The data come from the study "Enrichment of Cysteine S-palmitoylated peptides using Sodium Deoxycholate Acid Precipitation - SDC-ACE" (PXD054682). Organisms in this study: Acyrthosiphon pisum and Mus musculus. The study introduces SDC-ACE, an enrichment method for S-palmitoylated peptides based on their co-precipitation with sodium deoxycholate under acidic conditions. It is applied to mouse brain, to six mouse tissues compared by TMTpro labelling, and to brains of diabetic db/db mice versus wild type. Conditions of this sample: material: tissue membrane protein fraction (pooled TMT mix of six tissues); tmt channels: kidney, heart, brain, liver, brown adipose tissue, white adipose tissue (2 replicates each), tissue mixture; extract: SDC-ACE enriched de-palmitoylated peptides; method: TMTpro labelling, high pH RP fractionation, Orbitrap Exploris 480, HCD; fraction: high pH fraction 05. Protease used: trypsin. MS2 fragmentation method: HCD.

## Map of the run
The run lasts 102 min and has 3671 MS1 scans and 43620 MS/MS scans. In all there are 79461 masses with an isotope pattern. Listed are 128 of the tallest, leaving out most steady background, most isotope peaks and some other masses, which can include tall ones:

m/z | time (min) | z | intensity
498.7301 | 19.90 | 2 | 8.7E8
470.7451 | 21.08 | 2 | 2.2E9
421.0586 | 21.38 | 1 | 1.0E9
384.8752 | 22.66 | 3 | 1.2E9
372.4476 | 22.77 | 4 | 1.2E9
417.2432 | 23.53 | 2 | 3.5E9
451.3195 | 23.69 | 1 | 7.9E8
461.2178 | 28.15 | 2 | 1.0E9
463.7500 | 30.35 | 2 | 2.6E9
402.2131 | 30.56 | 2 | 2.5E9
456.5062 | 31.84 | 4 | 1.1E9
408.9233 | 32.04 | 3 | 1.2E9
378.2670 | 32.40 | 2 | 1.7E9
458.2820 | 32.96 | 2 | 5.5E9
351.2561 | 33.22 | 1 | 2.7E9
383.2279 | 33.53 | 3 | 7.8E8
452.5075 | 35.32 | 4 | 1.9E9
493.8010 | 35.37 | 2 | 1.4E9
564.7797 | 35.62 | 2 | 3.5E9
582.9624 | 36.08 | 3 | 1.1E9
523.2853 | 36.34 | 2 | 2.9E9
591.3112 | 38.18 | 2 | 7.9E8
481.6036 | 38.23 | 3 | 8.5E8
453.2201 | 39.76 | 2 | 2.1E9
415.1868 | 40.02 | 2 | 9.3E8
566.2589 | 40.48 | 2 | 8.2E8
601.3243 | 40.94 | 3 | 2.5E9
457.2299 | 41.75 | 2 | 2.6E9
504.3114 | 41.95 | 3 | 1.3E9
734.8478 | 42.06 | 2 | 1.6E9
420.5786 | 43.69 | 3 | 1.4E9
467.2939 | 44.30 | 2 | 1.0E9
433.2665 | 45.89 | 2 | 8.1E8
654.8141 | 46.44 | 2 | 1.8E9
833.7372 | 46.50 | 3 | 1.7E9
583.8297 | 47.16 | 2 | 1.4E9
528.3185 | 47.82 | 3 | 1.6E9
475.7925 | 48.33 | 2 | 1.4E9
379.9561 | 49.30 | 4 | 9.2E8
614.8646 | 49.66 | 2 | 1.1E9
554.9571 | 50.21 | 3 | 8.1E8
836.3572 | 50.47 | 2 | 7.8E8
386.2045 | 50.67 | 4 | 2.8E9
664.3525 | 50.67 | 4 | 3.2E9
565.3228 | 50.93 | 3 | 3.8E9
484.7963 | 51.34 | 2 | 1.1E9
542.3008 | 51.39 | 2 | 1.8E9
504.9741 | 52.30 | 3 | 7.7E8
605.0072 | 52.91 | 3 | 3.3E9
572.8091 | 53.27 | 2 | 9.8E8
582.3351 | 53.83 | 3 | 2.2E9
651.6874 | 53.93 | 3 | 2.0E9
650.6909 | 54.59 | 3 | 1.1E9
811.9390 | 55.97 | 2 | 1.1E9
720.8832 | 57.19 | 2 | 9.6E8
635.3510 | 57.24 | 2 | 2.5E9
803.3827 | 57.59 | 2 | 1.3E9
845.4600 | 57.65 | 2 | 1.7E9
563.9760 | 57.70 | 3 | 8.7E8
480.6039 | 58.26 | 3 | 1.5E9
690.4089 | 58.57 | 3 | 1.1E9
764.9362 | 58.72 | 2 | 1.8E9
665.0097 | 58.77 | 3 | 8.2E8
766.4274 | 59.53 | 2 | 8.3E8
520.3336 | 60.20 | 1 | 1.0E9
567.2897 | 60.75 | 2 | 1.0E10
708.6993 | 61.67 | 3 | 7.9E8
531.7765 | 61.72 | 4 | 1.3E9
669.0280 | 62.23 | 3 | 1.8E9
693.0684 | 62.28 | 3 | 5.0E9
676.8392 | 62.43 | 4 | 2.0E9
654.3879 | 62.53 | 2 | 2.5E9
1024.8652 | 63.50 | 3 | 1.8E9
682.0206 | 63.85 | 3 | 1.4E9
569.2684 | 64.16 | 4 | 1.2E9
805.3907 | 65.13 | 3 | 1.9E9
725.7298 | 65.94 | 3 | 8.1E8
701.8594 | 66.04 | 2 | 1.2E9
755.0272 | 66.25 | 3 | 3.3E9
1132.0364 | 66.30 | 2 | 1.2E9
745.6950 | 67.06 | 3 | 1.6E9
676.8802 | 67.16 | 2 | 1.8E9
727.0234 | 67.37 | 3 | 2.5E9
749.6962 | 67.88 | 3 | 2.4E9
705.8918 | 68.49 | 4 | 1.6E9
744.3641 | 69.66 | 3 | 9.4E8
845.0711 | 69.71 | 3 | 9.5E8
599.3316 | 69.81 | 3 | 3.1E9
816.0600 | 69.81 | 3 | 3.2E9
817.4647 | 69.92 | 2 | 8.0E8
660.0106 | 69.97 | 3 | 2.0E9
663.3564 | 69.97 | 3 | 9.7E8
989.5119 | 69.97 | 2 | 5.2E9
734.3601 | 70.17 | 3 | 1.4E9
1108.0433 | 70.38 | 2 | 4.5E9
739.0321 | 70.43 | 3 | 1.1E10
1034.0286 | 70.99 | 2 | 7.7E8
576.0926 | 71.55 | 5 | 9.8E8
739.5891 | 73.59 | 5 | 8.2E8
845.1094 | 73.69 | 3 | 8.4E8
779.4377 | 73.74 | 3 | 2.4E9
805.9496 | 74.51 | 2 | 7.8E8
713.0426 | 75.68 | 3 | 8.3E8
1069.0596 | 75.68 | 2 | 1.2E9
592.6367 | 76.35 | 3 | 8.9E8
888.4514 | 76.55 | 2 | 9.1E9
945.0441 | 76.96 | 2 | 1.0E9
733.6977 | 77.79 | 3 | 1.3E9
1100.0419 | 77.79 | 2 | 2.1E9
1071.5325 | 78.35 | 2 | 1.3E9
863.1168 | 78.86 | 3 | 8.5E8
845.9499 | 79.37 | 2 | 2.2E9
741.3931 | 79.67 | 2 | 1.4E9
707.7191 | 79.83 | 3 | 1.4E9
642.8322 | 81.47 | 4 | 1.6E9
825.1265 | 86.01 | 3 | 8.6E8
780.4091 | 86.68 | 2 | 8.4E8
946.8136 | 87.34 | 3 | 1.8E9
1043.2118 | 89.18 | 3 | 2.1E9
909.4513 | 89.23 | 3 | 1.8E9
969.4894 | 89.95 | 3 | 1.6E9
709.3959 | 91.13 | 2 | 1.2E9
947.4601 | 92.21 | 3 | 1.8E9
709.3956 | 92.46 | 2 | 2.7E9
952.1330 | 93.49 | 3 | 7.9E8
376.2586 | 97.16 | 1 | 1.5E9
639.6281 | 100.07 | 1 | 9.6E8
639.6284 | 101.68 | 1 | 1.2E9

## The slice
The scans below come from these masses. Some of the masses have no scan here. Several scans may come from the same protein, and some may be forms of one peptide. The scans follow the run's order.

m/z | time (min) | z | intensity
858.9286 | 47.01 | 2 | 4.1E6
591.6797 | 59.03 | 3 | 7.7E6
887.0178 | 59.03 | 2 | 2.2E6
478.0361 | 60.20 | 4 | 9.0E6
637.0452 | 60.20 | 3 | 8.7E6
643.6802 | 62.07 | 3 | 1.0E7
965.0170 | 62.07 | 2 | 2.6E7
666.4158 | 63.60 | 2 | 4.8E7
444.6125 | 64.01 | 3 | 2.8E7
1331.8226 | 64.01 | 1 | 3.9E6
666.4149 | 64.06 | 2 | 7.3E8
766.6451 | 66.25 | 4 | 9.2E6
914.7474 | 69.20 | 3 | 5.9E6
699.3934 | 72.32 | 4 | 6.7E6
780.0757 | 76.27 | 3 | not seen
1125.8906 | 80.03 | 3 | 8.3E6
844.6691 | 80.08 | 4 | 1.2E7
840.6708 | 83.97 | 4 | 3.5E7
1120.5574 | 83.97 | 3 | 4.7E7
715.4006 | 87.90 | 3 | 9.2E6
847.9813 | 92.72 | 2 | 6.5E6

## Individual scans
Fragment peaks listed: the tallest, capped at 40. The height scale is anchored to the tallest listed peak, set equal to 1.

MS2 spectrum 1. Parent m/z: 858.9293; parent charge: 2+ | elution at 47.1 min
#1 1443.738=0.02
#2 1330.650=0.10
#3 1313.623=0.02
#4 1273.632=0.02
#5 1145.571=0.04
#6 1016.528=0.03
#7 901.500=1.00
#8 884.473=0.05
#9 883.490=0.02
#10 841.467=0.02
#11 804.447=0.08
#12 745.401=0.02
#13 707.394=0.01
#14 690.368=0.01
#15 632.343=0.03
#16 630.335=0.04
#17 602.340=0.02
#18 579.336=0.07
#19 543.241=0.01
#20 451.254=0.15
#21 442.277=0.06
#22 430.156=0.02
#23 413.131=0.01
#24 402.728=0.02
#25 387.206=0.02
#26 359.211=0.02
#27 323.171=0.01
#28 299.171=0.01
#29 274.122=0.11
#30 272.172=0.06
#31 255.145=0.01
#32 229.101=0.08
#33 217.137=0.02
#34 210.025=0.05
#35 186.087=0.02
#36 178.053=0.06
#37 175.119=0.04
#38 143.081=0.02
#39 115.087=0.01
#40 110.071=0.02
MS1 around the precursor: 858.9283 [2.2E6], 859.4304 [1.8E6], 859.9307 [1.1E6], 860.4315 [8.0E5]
Interpreted peaks: 175.12 -> y1 +R, 272.17 -> y2 +P, 442.28 -> y4 +GL, 579.34 -> y5 +H, 707.39 -> y6 +Q, 804.45 -> y7 +P, 901.50 -> y8 +P, 451.25 -> y8²⁺, 1016.53 -> y9 +D, 1145.57 -> y10 +E, 1273.63 -> y11 +Q, 1330.65 -> y12 +G, 1443.74 -> y13 +L, 143.08 -> b2 +AA, 274.12 -> b3 +M, 387.21 -> b4 +L, 255.15 -> y2-NH3, 690.37 -> y6-NH3, 884.47 -> y8-NH3, 1313.62 -> y12-NH3, 115.09 -> a2, 359.21 -> a4, 186.09 -> internal GQ, 299.17 -> internal LGQ, 323.17 -> internal PPQ, 430.16 -> internal GQED, 630.34 -> internal PPQHGL, 110.07 -> immonium H
ID: AAMLGQEDPPQHGLPR
Reliability: 0.99
Protein: Fatty acid synthase (Fasn, P19096)

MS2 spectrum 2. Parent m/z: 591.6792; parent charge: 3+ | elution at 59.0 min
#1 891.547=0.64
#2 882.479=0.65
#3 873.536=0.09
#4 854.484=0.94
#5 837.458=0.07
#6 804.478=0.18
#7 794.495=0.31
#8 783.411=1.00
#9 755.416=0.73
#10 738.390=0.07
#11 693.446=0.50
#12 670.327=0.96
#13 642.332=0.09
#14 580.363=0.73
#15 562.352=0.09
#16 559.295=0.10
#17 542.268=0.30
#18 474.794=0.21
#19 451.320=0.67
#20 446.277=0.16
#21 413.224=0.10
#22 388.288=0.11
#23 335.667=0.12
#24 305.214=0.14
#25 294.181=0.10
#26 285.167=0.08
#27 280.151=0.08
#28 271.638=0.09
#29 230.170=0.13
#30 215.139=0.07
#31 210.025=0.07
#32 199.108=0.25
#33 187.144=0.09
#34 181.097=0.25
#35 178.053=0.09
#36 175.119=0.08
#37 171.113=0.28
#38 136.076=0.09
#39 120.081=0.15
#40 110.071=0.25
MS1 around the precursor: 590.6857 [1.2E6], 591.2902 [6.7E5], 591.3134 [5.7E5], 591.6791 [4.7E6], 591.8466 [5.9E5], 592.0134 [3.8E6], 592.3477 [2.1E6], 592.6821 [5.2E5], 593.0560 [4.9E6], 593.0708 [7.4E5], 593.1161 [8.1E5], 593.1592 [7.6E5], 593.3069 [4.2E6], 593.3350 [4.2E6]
Interpreted peaks: 451.32 -> y1 +K(+304.21), 580.36 -> y2 +E, 693.45 -> y3 +L, 794.50 -> y4 +T, 891.55 -> y5 +P, 446.28 -> y5²⁺, 285.17 -> b2 +RQ, 413.22 -> b3 +Q, 542.27 -> b4 +E, 271.64 -> b4²⁺, 670.33 -> b5 +Q, 335.67 -> b5²⁺, 783.41 -> b6 +L, 882.48 -> b7 +V, 562.35 -> y2-H2O, 873.54 -> y5-H2O, 642.33 -> a5, 755.42 -> a6, 854.48 -> a7, 171.11 -> internal PT-CO, 181.10 -> internal PT-H2O, 187.14 -> internal TL-CO, 199.11 -> internal PT, 215.14 -> internal TL, 305.21 -> whole tag
ID: RQQEQLVPTLEK(+304.21)
Reliability: 0.99
Protein: Fatty acid synthase (Fasn, P19096)

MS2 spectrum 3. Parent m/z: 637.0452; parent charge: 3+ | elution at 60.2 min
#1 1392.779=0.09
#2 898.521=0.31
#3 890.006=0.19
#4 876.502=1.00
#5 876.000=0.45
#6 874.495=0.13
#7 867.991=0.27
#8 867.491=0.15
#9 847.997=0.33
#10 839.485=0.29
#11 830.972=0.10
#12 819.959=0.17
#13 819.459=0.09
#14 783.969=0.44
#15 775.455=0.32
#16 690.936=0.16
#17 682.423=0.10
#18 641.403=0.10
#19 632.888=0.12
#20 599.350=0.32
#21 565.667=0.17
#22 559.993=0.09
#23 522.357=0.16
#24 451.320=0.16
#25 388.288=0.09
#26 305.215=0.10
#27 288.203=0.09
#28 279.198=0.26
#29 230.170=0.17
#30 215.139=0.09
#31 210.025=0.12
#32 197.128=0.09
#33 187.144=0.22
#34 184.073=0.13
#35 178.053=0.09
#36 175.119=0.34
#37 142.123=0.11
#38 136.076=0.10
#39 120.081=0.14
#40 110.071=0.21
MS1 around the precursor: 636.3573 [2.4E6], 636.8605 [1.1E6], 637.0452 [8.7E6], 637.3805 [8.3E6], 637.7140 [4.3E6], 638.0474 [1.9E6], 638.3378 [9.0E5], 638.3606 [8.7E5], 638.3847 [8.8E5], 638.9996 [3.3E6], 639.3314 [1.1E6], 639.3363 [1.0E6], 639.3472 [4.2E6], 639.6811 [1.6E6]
Interpreted peaks: 175.12 -> y1 +R, 288.20 -> y2 +L, 279.20 -> y4²⁺ +LR, 641.40 -> y7²⁺ +YK(+304.21)E, 690.94 -> y8²⁺ +V, 783.97 -> y10²⁺ +GE, 848.00 -> y11²⁺ +Q, 565.67 -> y11³⁺, 898.52 -> y12²⁺ +T, 599.35 -> y12³⁺, 215.14 -> b2 +LT, 632.89 -> y7-NH3²⁺, 682.42 -> y8-NH3²⁺, 775.46 -> y10-NH3²⁺, 839.49 -> y11-NH3²⁺, 890.01 -> y12-NH3²⁺, 197.13 -> b2-H2O, 187.14 -> a2, 136.08 -> immonium Y, 305.22 -> whole tag
ID: LTQGEVYK(+304.21)ELRLR
Reliability: 0.99
Protein: Fatty acid synthase (Fasn, P19096)

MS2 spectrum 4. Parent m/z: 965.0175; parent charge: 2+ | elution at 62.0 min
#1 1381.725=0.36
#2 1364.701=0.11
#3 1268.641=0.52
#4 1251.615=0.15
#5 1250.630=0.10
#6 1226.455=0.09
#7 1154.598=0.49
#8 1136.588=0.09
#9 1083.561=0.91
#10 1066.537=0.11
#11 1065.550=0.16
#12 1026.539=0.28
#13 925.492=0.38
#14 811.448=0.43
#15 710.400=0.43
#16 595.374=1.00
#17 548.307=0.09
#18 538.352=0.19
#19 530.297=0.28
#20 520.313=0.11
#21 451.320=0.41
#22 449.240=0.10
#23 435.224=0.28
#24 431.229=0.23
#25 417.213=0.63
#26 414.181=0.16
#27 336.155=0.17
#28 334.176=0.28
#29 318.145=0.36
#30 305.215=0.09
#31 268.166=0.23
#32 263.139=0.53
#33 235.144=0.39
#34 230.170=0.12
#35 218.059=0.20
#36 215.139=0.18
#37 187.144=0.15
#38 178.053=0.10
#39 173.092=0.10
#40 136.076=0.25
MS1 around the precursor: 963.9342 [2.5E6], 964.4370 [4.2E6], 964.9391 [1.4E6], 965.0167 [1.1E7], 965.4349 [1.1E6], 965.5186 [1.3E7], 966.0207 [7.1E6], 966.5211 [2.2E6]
Interpreted peaks: 451.32 -> y1 +K(+304.21), 538.35 -> y2 +S, 595.37 -> y3 +G, 710.40 -> y4 +D, 811.45 -> y5 +T, 925.49 -> y6 +N, 1026.54 -> y7 +T, 1083.56 -> y8 +G, 1154.60 -> y9 +A, 1268.64 -> y10 +N, 1381.73 -> y11 +L, 263.14 -> b2 +VY, 334.18 -> b3 +A, 435.22 -> b4 +T, 548.31 -> b5 +I, 1065.55 -> y8-H2O, 1066.54 -> y8-NH3, 1136.59 -> y9-H2O, 1250.63 -> y10-H2O, 1251.62 -> y10-NH3, 1364.70 -> y11-NH3, 417.21 -> b4-H2O, 530.30 -> b5-H2O, 235.14 -> a2, 520.31 -> a5, 173.09 -> internal AT, 187.14 -> internal TI-CO, 215.14 -> internal TI, 318.15 -> internal YAT-H2O, 336.16 -> internal YAT, 449.24 -> internal YATI, 136.08 -> immonium Y, 305.22 -> whole tag
ID: VYATILNAGTNTDGSK(+304.21)
Reliability: 0.99
Protein: Fatty acid synthase (Fasn, P19096)

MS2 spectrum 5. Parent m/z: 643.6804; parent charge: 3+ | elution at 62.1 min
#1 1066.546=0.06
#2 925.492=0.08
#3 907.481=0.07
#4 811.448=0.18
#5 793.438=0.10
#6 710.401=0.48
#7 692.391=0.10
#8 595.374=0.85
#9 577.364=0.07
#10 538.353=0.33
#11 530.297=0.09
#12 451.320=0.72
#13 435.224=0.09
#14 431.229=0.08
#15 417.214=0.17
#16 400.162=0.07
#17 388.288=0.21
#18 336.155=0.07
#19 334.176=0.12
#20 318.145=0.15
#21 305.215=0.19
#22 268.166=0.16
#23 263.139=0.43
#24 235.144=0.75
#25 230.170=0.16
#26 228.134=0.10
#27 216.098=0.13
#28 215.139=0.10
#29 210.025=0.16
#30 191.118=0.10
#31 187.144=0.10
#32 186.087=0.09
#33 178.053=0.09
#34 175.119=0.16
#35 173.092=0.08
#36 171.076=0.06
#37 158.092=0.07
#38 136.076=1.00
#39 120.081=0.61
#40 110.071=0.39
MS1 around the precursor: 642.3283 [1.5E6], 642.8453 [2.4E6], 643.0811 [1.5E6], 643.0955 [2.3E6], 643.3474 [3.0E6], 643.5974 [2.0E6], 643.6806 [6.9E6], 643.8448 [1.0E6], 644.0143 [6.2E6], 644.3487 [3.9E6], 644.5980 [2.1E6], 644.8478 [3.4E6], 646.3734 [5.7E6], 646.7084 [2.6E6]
The same neutral mass as scan 4, in a different charge state and at about the same time. The peaks in common include that scan's b3, b4, y1, y2, y3, y4, y5 and y6.
Interpreted peaks: 451.32 -> y1 +K(+304.21), 538.35 -> y2 +S, 595.37 -> y3 +G, 710.40 -> y4 +D, 811.45 -> y5 +T, 925.49 -> y6 +N, 263.14 -> b2 +VY, 334.18 -> b3 +A, 435.22 -> b4 +T, 577.36 -> y3-H2O, 692.39 -> y4-H2O, 793.44 -> y5-H2O, 907.48 -> y6-H2O, 417.21 -> b4-H2O, 530.30 -> b5-H2O, 235.14 -> a2, 158.09 -> internal NA-CO, 173.09 -> internal AT, 186.09 -> internal NA, 187.14 -> internal TI-CO, 215.14 -> internal TI, 216.10 -> internal TN, 228.13 -> internal LN, 318.15 -> internal YAT-H2O, 336.16 -> internal YAT, 136.08 -> immonium Y, 305.22 -> whole tag
ID: VYATILNAGTNTDGSK(+304.21)
Reliability: 0.99
Protein: Fatty acid synthase (Fasn, P19096)

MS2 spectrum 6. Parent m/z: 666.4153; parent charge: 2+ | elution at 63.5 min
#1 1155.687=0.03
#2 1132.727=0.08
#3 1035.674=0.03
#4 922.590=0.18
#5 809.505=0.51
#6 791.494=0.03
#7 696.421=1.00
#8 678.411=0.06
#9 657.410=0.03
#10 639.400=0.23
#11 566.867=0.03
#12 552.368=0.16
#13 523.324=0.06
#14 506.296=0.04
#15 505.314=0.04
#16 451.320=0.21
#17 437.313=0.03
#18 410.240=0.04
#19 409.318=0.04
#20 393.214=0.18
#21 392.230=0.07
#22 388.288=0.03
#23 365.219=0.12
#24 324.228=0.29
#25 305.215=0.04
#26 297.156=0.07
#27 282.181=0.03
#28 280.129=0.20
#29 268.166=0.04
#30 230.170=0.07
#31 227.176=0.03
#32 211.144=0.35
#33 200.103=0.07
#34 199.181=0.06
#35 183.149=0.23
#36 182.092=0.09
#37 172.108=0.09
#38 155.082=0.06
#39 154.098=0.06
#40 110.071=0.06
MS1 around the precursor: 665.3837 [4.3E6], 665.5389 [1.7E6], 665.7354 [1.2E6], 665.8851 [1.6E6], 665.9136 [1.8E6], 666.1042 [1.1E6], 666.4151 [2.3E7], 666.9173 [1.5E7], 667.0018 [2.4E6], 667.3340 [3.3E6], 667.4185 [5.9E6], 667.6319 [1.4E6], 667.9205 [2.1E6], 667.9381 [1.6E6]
Interpreted peaks: 451.32 -> y1 +K(+304.21), 552.37 -> y2 +T, 639.40 -> y3 +S, 696.42 -> y4 +G, 809.51 -> y5 +I, 922.59 -> y6 +L, 1035.67 -> y7 +L, 1132.73 -> y8 +P, 566.87 -> y8²⁺, 200.10 -> b2 +QA, 297.16 -> b3 +P, 410.24 -> b4 +L, 523.32 -> b5 +L, 678.41 -> y4-H2O, 791.49 -> y5-H2O, 182.09 -> b2-H2O, 280.13 -> b3-NH3, 392.23 -> b4-H2O, 393.21 -> b4-NH3, 505.31 -> b5-H2O, 506.30 -> b5-NH3, 172.11 -> a2, 657.41 -> precursor-H2O²⁺, 183.15 -> internal PL-CO, 199.18 -> internal LL-CO, 211.14 -> internal PL, 227.18 -> internal LL, 282.18 -> internal APL, 324.23 -> internal PLL, 437.31 -> internal PLLI, 305.22 -> whole tag
ID: QAPLLIGSTK(+304.21)
Reliability: 0.99
Protein: Fatty acid synthase (Fasn, P19096)

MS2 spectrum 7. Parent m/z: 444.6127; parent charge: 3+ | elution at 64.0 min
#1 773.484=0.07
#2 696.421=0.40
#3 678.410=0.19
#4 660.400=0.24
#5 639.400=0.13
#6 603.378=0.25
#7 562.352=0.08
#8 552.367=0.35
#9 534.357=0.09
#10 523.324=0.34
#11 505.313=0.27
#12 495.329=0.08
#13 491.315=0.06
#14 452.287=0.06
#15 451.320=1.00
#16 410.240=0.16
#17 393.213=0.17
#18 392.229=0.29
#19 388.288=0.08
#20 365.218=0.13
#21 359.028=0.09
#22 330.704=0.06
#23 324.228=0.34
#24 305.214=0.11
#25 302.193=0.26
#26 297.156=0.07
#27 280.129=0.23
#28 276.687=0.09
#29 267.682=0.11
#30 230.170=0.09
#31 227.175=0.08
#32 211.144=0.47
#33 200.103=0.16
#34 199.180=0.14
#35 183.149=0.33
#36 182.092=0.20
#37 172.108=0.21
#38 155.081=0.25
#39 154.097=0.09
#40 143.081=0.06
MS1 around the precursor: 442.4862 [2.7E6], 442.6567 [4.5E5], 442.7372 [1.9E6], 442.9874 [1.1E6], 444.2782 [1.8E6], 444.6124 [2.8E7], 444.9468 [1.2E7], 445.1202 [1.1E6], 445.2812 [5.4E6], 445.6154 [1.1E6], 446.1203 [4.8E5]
The same neutral mass as scan 6, in a different charge state. Recurring here: that scan's b2, b3, b4, b5, y1, y2, y3 and y4.
Interpreted peaks: 451.32 -> y1 +K(+304.21), 552.37 -> y2 +T, 276.69 -> y2²⁺, 639.40 -> y3 +S, 696.42 -> y4 +G, 200.10 -> b2 +QA, 297.16 -> b3 +P, 410.24 -> b4 +L, 523.32 -> b5 +L, 534.36 -> y2-H2O, 267.68 -> y2-H2O²⁺, 678.41 -> y4-H2O, 182.09 -> b2-H2O, 280.13 -> b3-NH3, 392.23 -> b4-H2O, 393.21 -> b4-NH3, 505.31 -> b5-H2O, 172.11 -> a2, 495.33 -> a5, 183.15 -> internal PL-CO, 199.18 -> internal LL-CO, 211.14 -> internal PL, 227.18 -> internal LL, 324.23 -> internal PLL, 305.21 -> whole tag
ID: QAPLLIGSTK(+304.21)
Reliability: 0.99
Protein: Fatty acid synthase (Fasn, P19096)

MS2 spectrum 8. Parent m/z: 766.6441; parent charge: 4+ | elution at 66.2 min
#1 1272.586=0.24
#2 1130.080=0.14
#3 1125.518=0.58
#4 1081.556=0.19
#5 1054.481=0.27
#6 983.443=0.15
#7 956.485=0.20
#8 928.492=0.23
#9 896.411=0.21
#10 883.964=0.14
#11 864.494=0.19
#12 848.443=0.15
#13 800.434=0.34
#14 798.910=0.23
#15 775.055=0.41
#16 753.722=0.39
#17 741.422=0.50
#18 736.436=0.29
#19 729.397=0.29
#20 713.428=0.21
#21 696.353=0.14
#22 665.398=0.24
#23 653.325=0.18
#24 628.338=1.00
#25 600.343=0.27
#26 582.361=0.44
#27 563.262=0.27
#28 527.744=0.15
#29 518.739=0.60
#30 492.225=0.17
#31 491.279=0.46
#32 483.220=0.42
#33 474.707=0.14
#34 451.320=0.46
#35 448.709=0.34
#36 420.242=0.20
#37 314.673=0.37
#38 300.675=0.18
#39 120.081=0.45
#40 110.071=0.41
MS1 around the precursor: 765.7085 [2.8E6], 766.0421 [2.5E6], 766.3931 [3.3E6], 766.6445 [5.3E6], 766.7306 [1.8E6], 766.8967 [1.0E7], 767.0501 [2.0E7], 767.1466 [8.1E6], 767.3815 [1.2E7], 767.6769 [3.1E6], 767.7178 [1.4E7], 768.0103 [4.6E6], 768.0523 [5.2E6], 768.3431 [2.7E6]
Interpreted peaks: 798.91 -> y10²⁺, 848.44 -> y11²⁺ +V, 883.96 -> y12²⁺ +A, 775.06 -> y18³⁺, 420.24 -> b1 +(+304.21)-D, 491.28 -> b2 +A, 628.34 -> b3 +H, 314.67 -> b3²⁺, 741.42 -> b4 +L, 600.34 -> a3, 713.43 -> a4, 110.07 -> immonium H
ID: (+304.21)-DAHLPPGSM(+15.99)AAVGLSWEEC(+57.02)K(+304.21)QR
Reliability: 0.90
Protein: Fatty acid synthase (Fasn, P19096)
Likely co-fragmented peptide: (+304.21)-SC(+57.02)TNESAAFVQAM(+15.99)MK(+304.21), charge 3, m/z 767.05; its peaks: 451.32 -> y1, 582.36 -> y2, 653.33 -> b3, 729.40 -> y3, 800.43 -> y4, 896.41 -> b5, 928.49 -> y5, 983.44 -> b6, 1054.48 -> b7, 1125.52 -> b8, 1272.59 -> b9

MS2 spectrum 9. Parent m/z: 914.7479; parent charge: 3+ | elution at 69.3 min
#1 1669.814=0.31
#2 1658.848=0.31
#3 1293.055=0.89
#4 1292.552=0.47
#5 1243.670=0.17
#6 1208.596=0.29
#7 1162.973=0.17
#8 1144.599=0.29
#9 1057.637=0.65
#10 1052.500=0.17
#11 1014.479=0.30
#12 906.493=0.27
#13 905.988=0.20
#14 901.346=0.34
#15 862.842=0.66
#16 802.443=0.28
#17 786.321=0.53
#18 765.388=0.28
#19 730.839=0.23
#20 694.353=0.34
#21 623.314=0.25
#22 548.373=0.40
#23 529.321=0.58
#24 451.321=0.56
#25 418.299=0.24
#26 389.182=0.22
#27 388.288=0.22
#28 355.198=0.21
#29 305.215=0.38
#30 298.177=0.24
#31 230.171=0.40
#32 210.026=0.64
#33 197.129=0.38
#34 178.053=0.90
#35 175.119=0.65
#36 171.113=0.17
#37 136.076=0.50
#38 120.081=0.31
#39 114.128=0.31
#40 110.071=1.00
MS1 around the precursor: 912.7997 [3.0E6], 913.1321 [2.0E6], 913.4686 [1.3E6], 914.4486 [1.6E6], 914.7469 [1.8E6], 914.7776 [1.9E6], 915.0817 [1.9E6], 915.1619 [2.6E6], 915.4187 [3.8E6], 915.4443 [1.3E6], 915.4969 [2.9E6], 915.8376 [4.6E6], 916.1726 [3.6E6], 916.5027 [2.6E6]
Interpreted peaks: 175.12 -> y1 +R, 786.32 -> y7, 901.35 -> y8 +D, 862.84 -> y15²⁺, 1162.97 -> y21²⁺, 418.30 -> b1 +(+304.21)-L, 298.18 -> internal LSP, 389.18 -> internal GMLS, 120.08 -> immonium F, 136.08 -> immonium Y, 305.22 -> whole tag
ID: (+304.21)-LGMLSPDGTC(+57.02)RSFDDSGSGYC(+57.02)R
Reliability: 0.60
Other possibilities: other, probability 0.40
Protein: Fatty acid synthase (Fasn, P19096), if the peptide is right

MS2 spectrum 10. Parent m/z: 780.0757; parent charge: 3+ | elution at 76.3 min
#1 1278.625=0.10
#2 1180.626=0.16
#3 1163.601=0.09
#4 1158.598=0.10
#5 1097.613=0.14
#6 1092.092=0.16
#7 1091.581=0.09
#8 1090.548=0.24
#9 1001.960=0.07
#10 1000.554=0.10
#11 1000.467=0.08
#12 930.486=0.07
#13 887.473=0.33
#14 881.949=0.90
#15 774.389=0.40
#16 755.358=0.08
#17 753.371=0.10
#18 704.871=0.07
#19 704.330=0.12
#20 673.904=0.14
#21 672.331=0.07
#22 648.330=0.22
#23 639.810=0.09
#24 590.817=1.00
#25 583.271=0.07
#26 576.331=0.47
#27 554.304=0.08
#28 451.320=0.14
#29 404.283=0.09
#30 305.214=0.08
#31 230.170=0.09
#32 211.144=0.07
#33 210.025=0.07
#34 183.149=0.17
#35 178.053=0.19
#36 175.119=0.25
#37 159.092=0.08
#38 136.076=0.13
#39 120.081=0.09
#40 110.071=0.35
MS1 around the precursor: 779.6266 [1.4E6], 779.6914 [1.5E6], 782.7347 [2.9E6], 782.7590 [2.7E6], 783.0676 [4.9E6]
Interpreted peaks: 175.12 -> y1 +R, 753.37 -> y6, 1180.63 -> y10, 590.82 -> y10²⁺, 648.33 -> y11²⁺ +N(+0.98), 704.87 -> y12²⁺ +L, 881.95 -> y15²⁺ +PQE, 404.28 -> b1 +(+304.21)-V, 576.33 -> b3 +GD, 930.49 -> b6 +PQE, 1158.60 -> b8 +LN(+0.98), 1163.60 -> y10-NH3, 1278.63 -> y11-NH3, 639.81 -> y11-NH3²⁺, 583.27 -> internal PQELN(+0.98), 120.08 -> immonium F, 305.21 -> whole tag
ID: (+304.21)-VGDPQELN(+0.98)GITRSLC(+57.02)AFR
Reliability: 0.90
Protein: Fatty acid synthase (Fasn, P19096)

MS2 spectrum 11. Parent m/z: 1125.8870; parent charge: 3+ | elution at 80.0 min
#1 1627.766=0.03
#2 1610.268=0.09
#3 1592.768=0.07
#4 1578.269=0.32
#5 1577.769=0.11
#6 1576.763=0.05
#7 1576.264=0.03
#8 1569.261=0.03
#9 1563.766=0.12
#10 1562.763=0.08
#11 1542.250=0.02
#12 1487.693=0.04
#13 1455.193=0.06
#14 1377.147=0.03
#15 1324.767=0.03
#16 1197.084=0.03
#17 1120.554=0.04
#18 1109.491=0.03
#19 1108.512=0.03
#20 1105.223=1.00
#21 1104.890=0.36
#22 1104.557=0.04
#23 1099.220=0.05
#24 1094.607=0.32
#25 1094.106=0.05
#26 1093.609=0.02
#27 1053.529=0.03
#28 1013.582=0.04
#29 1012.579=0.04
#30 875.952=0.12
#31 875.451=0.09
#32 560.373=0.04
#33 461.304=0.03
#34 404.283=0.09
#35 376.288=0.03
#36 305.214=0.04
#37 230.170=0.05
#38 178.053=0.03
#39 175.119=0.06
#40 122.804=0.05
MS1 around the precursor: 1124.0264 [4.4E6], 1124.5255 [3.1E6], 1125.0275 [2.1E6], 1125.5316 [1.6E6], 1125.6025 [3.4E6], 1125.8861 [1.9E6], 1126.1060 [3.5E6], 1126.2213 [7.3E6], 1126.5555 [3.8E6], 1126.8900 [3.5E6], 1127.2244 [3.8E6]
Interpreted peaks: 175.12 -> y1 +R, 404.28 -> b1 +(+304.21)-V, 461.30 -> b2 +G, 560.37 -> b3 +V, 875.45 -> b15²⁺, 1562.76 -> y14-CH4SO, 1592.77 -> b28-NH3²⁺, 376.29 -> a1, 1104.56 -> precursor-CH4SO³⁺, 305.21 -> whole tag, 875.95 -> b15²⁺ 13C, 1563.77 -> y14-CH4SO 13C
ID: (+304.21)-VGVSGSEASEALSRDPETLLGYSM(+15.99)VGC(+57.02)QR
Reliability: 0.55
Other possibilities: other, probability 0.45
Protein: Fatty acid synthase (Fasn, P19096), if the peptide is right

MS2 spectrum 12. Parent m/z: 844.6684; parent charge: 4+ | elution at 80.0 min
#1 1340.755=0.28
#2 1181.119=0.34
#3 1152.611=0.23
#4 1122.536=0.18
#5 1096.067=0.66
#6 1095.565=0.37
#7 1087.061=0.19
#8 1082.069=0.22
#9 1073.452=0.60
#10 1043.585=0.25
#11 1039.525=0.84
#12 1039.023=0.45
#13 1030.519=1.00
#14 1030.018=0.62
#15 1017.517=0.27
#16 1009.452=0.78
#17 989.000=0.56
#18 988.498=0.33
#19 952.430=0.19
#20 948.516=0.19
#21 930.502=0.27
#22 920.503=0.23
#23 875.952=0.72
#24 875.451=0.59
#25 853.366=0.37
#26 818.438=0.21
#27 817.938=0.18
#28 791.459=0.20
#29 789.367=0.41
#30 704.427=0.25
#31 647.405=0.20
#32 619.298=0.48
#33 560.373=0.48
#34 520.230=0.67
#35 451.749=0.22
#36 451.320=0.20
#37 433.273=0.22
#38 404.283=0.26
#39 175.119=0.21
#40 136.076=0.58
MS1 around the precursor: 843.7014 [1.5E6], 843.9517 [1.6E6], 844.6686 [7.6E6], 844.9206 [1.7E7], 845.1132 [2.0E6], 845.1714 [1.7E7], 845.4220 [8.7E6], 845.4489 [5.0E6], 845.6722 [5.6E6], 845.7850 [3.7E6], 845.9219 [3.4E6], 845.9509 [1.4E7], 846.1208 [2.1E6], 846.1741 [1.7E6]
Interpreted peaks: 175.12 -> y1 +R, 520.23 -> y4 +GC(+57.02)Q, 619.30 -> y5 +V, 853.37 -> y7 +SM(+15.99), 1073.45 -> y9 +GY, 404.28 -> b1 +(+304.21)-V, 560.37 -> b3 +GV, 647.41 -> b4 +S, 704.43 -> b5 +G, 791.46 -> b6 +S, 920.50 -> b7 +E, 817.94 -> b14²⁺, 875.45 -> b15²⁺ +D, 988.50 -> b17²⁺ +PE, 1039.02 -> b18²⁺ +T, 1095.57 -> b19²⁺ +L, 789.37 -> y7-CH4SO, 952.43 -> y8-CH4SO, 1009.45 -> y9-CH4SO, 1122.54 -> y10-CH4SO, 1030.02 -> b18-H2O²⁺, 1030.52 -> b18-NH3²⁺, 1087.06 -> b19-NH3²⁺, 136.08 -> immonium Y, 818.44 -> b14²⁺ 13C, 875.95 -> b15²⁺ 13C, 989.00 -> b17²⁺ 13C, 1039.53 -> b18²⁺ 13C, 1096.07 -> b19²⁺ 13C
ID: (+304.21)-VGVSGSEASEALSRDPETLLGYSM(+15.99)VGC(+57.02)QR
Reliability: 0.99
Protein: Fatty acid synthase (Fasn, P19096)

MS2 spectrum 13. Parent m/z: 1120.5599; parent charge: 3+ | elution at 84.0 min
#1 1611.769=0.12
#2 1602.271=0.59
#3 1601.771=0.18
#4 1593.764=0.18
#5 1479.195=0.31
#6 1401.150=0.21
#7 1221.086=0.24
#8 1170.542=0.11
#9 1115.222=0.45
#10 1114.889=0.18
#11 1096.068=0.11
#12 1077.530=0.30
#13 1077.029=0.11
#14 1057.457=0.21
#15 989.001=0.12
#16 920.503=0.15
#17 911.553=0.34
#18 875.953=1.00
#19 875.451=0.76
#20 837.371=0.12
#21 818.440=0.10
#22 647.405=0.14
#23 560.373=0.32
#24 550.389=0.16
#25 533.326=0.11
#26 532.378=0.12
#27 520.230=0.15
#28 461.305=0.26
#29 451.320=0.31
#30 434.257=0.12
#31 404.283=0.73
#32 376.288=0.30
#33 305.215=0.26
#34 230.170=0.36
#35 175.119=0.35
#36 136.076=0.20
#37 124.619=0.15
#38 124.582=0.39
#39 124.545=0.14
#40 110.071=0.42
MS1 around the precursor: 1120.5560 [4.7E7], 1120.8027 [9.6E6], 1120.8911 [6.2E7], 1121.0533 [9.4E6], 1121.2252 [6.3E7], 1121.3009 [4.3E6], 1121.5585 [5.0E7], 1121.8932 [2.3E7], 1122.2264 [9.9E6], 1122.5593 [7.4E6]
Relative to scan 12, this peptide measures about 15.99 Da lighter. The peaks in common include that scan's b1, b3, b4, b7, b15²⁺, y1 and y4. Moved by the same mass: that scan's y7 to 837.37, y9 to 1057.46.
Interpreted peaks: 175.12 -> y1 +R, 520.23 -> y4 +GC(+57.02)Q, 837.37 -> y7 +SMV, 1057.46 -> y9 +GY, 1170.54 -> y10 +L, 1077.03 -> y19²⁺, 404.28 -> b1 +(+304.21)-V, 461.31 -> b2 +G, 560.37 -> b3 +V, 647.41 -> b4 +S, 920.50 -> b7 +GSE, 875.45 -> b15²⁺, 376.29 -> a1, 532.38 -> a3, 1114.89 -> precursor-NH3³⁺, 136.08 -> immonium Y, 305.22 -> whole tag, 875.95 -> b15²⁺ 13C, 1115.22 -> precursor-NH3³⁺ 13C
ID: (+304.21)-VGVSGSEASEALSRDPETLLGYSMVGC(+57.02)QR
Reliability: 0.90
Protein: Fatty acid synthase (Fasn, P19096)

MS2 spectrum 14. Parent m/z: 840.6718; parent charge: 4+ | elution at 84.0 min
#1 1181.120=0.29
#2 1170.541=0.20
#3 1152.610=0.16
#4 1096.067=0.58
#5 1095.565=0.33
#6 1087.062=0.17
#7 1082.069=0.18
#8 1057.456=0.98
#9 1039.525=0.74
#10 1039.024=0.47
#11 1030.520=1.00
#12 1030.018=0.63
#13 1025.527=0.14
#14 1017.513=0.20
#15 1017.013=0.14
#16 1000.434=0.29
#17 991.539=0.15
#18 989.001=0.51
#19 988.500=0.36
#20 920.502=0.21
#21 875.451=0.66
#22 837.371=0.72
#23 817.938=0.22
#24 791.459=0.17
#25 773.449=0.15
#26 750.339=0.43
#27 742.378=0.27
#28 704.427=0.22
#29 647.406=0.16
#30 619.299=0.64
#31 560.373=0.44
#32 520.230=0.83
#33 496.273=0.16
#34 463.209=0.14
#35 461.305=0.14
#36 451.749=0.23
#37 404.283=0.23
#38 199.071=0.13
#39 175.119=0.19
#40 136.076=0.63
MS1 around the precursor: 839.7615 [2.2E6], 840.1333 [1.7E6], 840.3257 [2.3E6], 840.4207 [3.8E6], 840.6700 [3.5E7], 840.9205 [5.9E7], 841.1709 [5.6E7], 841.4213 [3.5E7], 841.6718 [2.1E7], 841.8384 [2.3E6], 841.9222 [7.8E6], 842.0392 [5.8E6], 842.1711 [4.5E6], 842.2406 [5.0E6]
The same neutral mass as scan 13, at another charge and at about the same time. Recurring here: scan 13's b4, b7, b15²⁺, y1, y4, y7, y9 and y10.
Interpreted peaks: 175.12 -> y1 +R, 463.21 -> y3 +C(+57.02)Q, 520.23 -> y4 +G, 619.30 -> y5 +V, 750.34 -> y6 +M, 837.37 -> y7 +S, 1000.43 -> y8 +Y, 1057.46 -> y9 +G, 1170.54 -> y10 +L, 404.28 -> b1 +(+304.21)-V, 461.31 -> b2 +G, 560.37 -> b3 +V, 647.41 -> b4 +S, 704.43 -> b5 +G, 791.46 -> b6 +S, 920.50 -> b7 +E, 991.54 -> b8 +A, 817.94 -> b14²⁺, 875.45 -> b15²⁺ +D, 988.50 -> b17²⁺ +PE, 1039.02 -> b18²⁺ +T, 1095.57 -> b19²⁺ +L, 773.45 -> b6-H2O, 1030.02 -> b18-H2O²⁺, 1030.52 -> b18-NH3²⁺, 1087.06 -> b19-NH3²⁺, 136.08 -> immonium Y, 989.00 -> b17²⁺ 13C, 1039.53 -> b18²⁺ 13C, 1096.07 -> b19²⁺ 13C
ID: (+304.21)-VGVSGSEASEALSRDPETLLGYSMVGC(+57.02)QR
Reliability: 0.99
Protein: Fatty acid synthase (Fasn, P19096)

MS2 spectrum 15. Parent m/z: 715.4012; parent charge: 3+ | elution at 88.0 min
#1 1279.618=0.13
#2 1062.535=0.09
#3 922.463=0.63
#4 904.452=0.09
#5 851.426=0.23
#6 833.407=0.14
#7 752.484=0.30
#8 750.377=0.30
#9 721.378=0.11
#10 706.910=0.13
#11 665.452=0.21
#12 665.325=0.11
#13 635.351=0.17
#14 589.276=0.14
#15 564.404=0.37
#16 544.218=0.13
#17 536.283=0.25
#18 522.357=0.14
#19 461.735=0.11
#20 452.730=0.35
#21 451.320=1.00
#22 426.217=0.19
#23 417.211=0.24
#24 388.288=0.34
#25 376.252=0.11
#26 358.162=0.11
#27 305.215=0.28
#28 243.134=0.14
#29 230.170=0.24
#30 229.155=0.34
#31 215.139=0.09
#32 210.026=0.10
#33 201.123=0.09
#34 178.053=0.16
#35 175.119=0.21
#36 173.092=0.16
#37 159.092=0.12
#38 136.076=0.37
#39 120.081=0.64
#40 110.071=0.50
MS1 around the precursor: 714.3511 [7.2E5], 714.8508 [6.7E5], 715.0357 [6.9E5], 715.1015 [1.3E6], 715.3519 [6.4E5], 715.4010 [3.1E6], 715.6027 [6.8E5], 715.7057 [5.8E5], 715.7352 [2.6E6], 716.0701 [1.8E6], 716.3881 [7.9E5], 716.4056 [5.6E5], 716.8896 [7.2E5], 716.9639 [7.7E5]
Interpreted peaks: 451.32 -> y1 +K(+304.21), 564.40 -> y2 +L, 665.45 -> y3 +T, 752.48 -> y4 +S, 376.25 -> b1 +(+304.21)-A, 536.28 -> b2 +C(+57.02), 635.35 -> b3 +V, 750.38 -> b4 +D, 851.43 -> b5 +T, 922.46 -> b6 +A, 1279.62 -> b9 +LEN(+0.98), 904.45 -> b6-H2O, 173.09 -> internal TA, 201.12 -> internal LS, 215.14 -> internal TL, 243.13 -> internal LE, 358.16 -> internal LEN(+0.98), 305.22 -> whole tag
ID: (+304.21)-AC(+57.02)VDTALEN(+0.98)LSTLK(+304.21)
Reliability: 0.90
Other possibilities: (+304.21)-AC(+57.02)VDTALENLSTLK(+304.21) isolated at M+1, probability 0.10
Protein: Fatty acid synthase (Fasn, P19096)

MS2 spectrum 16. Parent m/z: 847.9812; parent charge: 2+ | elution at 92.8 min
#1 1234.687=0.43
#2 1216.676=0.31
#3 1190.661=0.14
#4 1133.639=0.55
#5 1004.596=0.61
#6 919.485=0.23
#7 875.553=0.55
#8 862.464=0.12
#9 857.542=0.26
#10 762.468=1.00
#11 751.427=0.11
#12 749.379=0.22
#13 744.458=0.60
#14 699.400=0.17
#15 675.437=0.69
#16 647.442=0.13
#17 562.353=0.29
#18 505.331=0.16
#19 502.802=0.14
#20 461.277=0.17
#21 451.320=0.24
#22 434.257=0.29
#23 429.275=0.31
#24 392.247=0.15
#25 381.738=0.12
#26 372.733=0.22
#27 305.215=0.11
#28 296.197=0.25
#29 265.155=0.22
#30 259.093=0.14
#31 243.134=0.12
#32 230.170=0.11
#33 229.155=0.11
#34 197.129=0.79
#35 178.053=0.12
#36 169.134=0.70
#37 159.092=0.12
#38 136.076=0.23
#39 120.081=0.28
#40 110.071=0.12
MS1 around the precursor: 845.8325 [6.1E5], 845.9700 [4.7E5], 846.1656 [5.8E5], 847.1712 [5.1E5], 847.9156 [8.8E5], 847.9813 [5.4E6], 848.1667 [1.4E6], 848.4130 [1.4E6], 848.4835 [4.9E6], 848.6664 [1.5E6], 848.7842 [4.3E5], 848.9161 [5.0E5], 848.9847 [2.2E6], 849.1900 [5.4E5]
Interpreted peaks: 265.16 -> y2 +VF, 461.28 -> y4 +PV, 392.25 -> b1 +(+304.21)-S, 505.33 -> b2 +L, 562.35 -> b3 +G, 675.44 -> b4 +L, 762.47 -> b5 +S, 875.55 -> b6 +L, 1004.60 -> b7 +E, 1133.64 -> b8 +E, 1234.69 -> b9 +T, 744.46 -> b5-H2O, 857.54 -> b6-H2O, 1216.68 -> b9-H2O, 647.44 -> a4, 169.13 -> internal PV-CO, 197.13 -> internal PV, 243.13 -> internal LE, 259.09 -> internal EE, 296.20 -> internal PVV, 120.08 -> immonium F, 305.22 -> whole tag
ID: (+304.21)-SLGLSLEETPVVF
Reliability: 0.99
Protein: Fatty acid synthase (Fasn, P19096)

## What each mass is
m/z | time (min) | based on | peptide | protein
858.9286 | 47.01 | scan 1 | AAMLGQEDPPQHGLPR | Fasn
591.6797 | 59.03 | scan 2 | RQQEQLVPTLEK(+304.21) | Fasn
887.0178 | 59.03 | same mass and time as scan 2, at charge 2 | RQQEQLVPTLEK(+304.21) | Fasn
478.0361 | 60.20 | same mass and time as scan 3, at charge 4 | LTQGEVYK(+304.21)ELRLR | Fasn
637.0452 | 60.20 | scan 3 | LTQGEVYK(+304.21)ELRLR | Fasn
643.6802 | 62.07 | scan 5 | VYATILNAGTNTDGSK(+304.21) | Fasn
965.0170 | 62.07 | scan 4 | VYATILNAGTNTDGSK(+304.21) | Fasn
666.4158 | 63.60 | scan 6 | QAPLLIGSTK(+304.21) | Fasn
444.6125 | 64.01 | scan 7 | QAPLLIGSTK(+304.21) | Fasn
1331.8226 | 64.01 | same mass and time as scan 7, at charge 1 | QAPLLIGSTK(+304.21) | Fasn
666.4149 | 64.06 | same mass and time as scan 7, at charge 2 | QAPLLIGSTK(+304.21) | Fasn
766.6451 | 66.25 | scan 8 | (+304.21)-DAHLPPGSM(+15.99)AAVGLSWEEC(+57.02)K(+304.21)QR | Fasn
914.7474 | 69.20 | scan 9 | (+304.21)-LGMLSPDGTC(+57.02)RSFDDSGSGYC(+57.02)R (uncertain) | Fasn, if the peptide is right
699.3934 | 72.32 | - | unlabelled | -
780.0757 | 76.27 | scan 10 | (+304.21)-VGDPQELN(+0.98)GITRSLC(+57.02)AFR | Fasn
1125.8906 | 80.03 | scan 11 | (+304.21)-VGVSGSEASEALSRDPETLLGYSM(+15.99)VGC(+57.02)QR (uncertain) | Fasn, if the peptide is right
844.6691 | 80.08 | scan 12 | (+304.21)-VGVSGSEASEALSRDPETLLGYSM(+15.99)VGC(+57.02)QR | Fasn
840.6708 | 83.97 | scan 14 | (+304.21)-VGVSGSEASEALSRDPETLLGYSMVGC(+57.02)QR | Fasn
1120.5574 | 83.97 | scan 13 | (+304.21)-VGVSGSEASEALSRDPETLLGYSMVGC(+57.02)QR | Fasn
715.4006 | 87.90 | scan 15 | (+304.21)-AC(+57.02)VDTALEN(+0.98)LSTLK(+304.21) | Fasn
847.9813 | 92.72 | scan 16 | (+304.21)-SLGLSLEETPVVF | Fasn

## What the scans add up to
- Scans 1, 2, 3, 4, 5, 6, 7, 8, 10, 12, 13, 14, 15 and 16: 10 peptides of Fatty acid synthase (Fasn, P19096). These scans cover residues 109-137, 242-257, 299-326, 612-633, 902-914, 986-998, 1106-1117, 1160-1175 and 1221-1234 of its 2504 residues. Scans 9 and 11 may belong here too.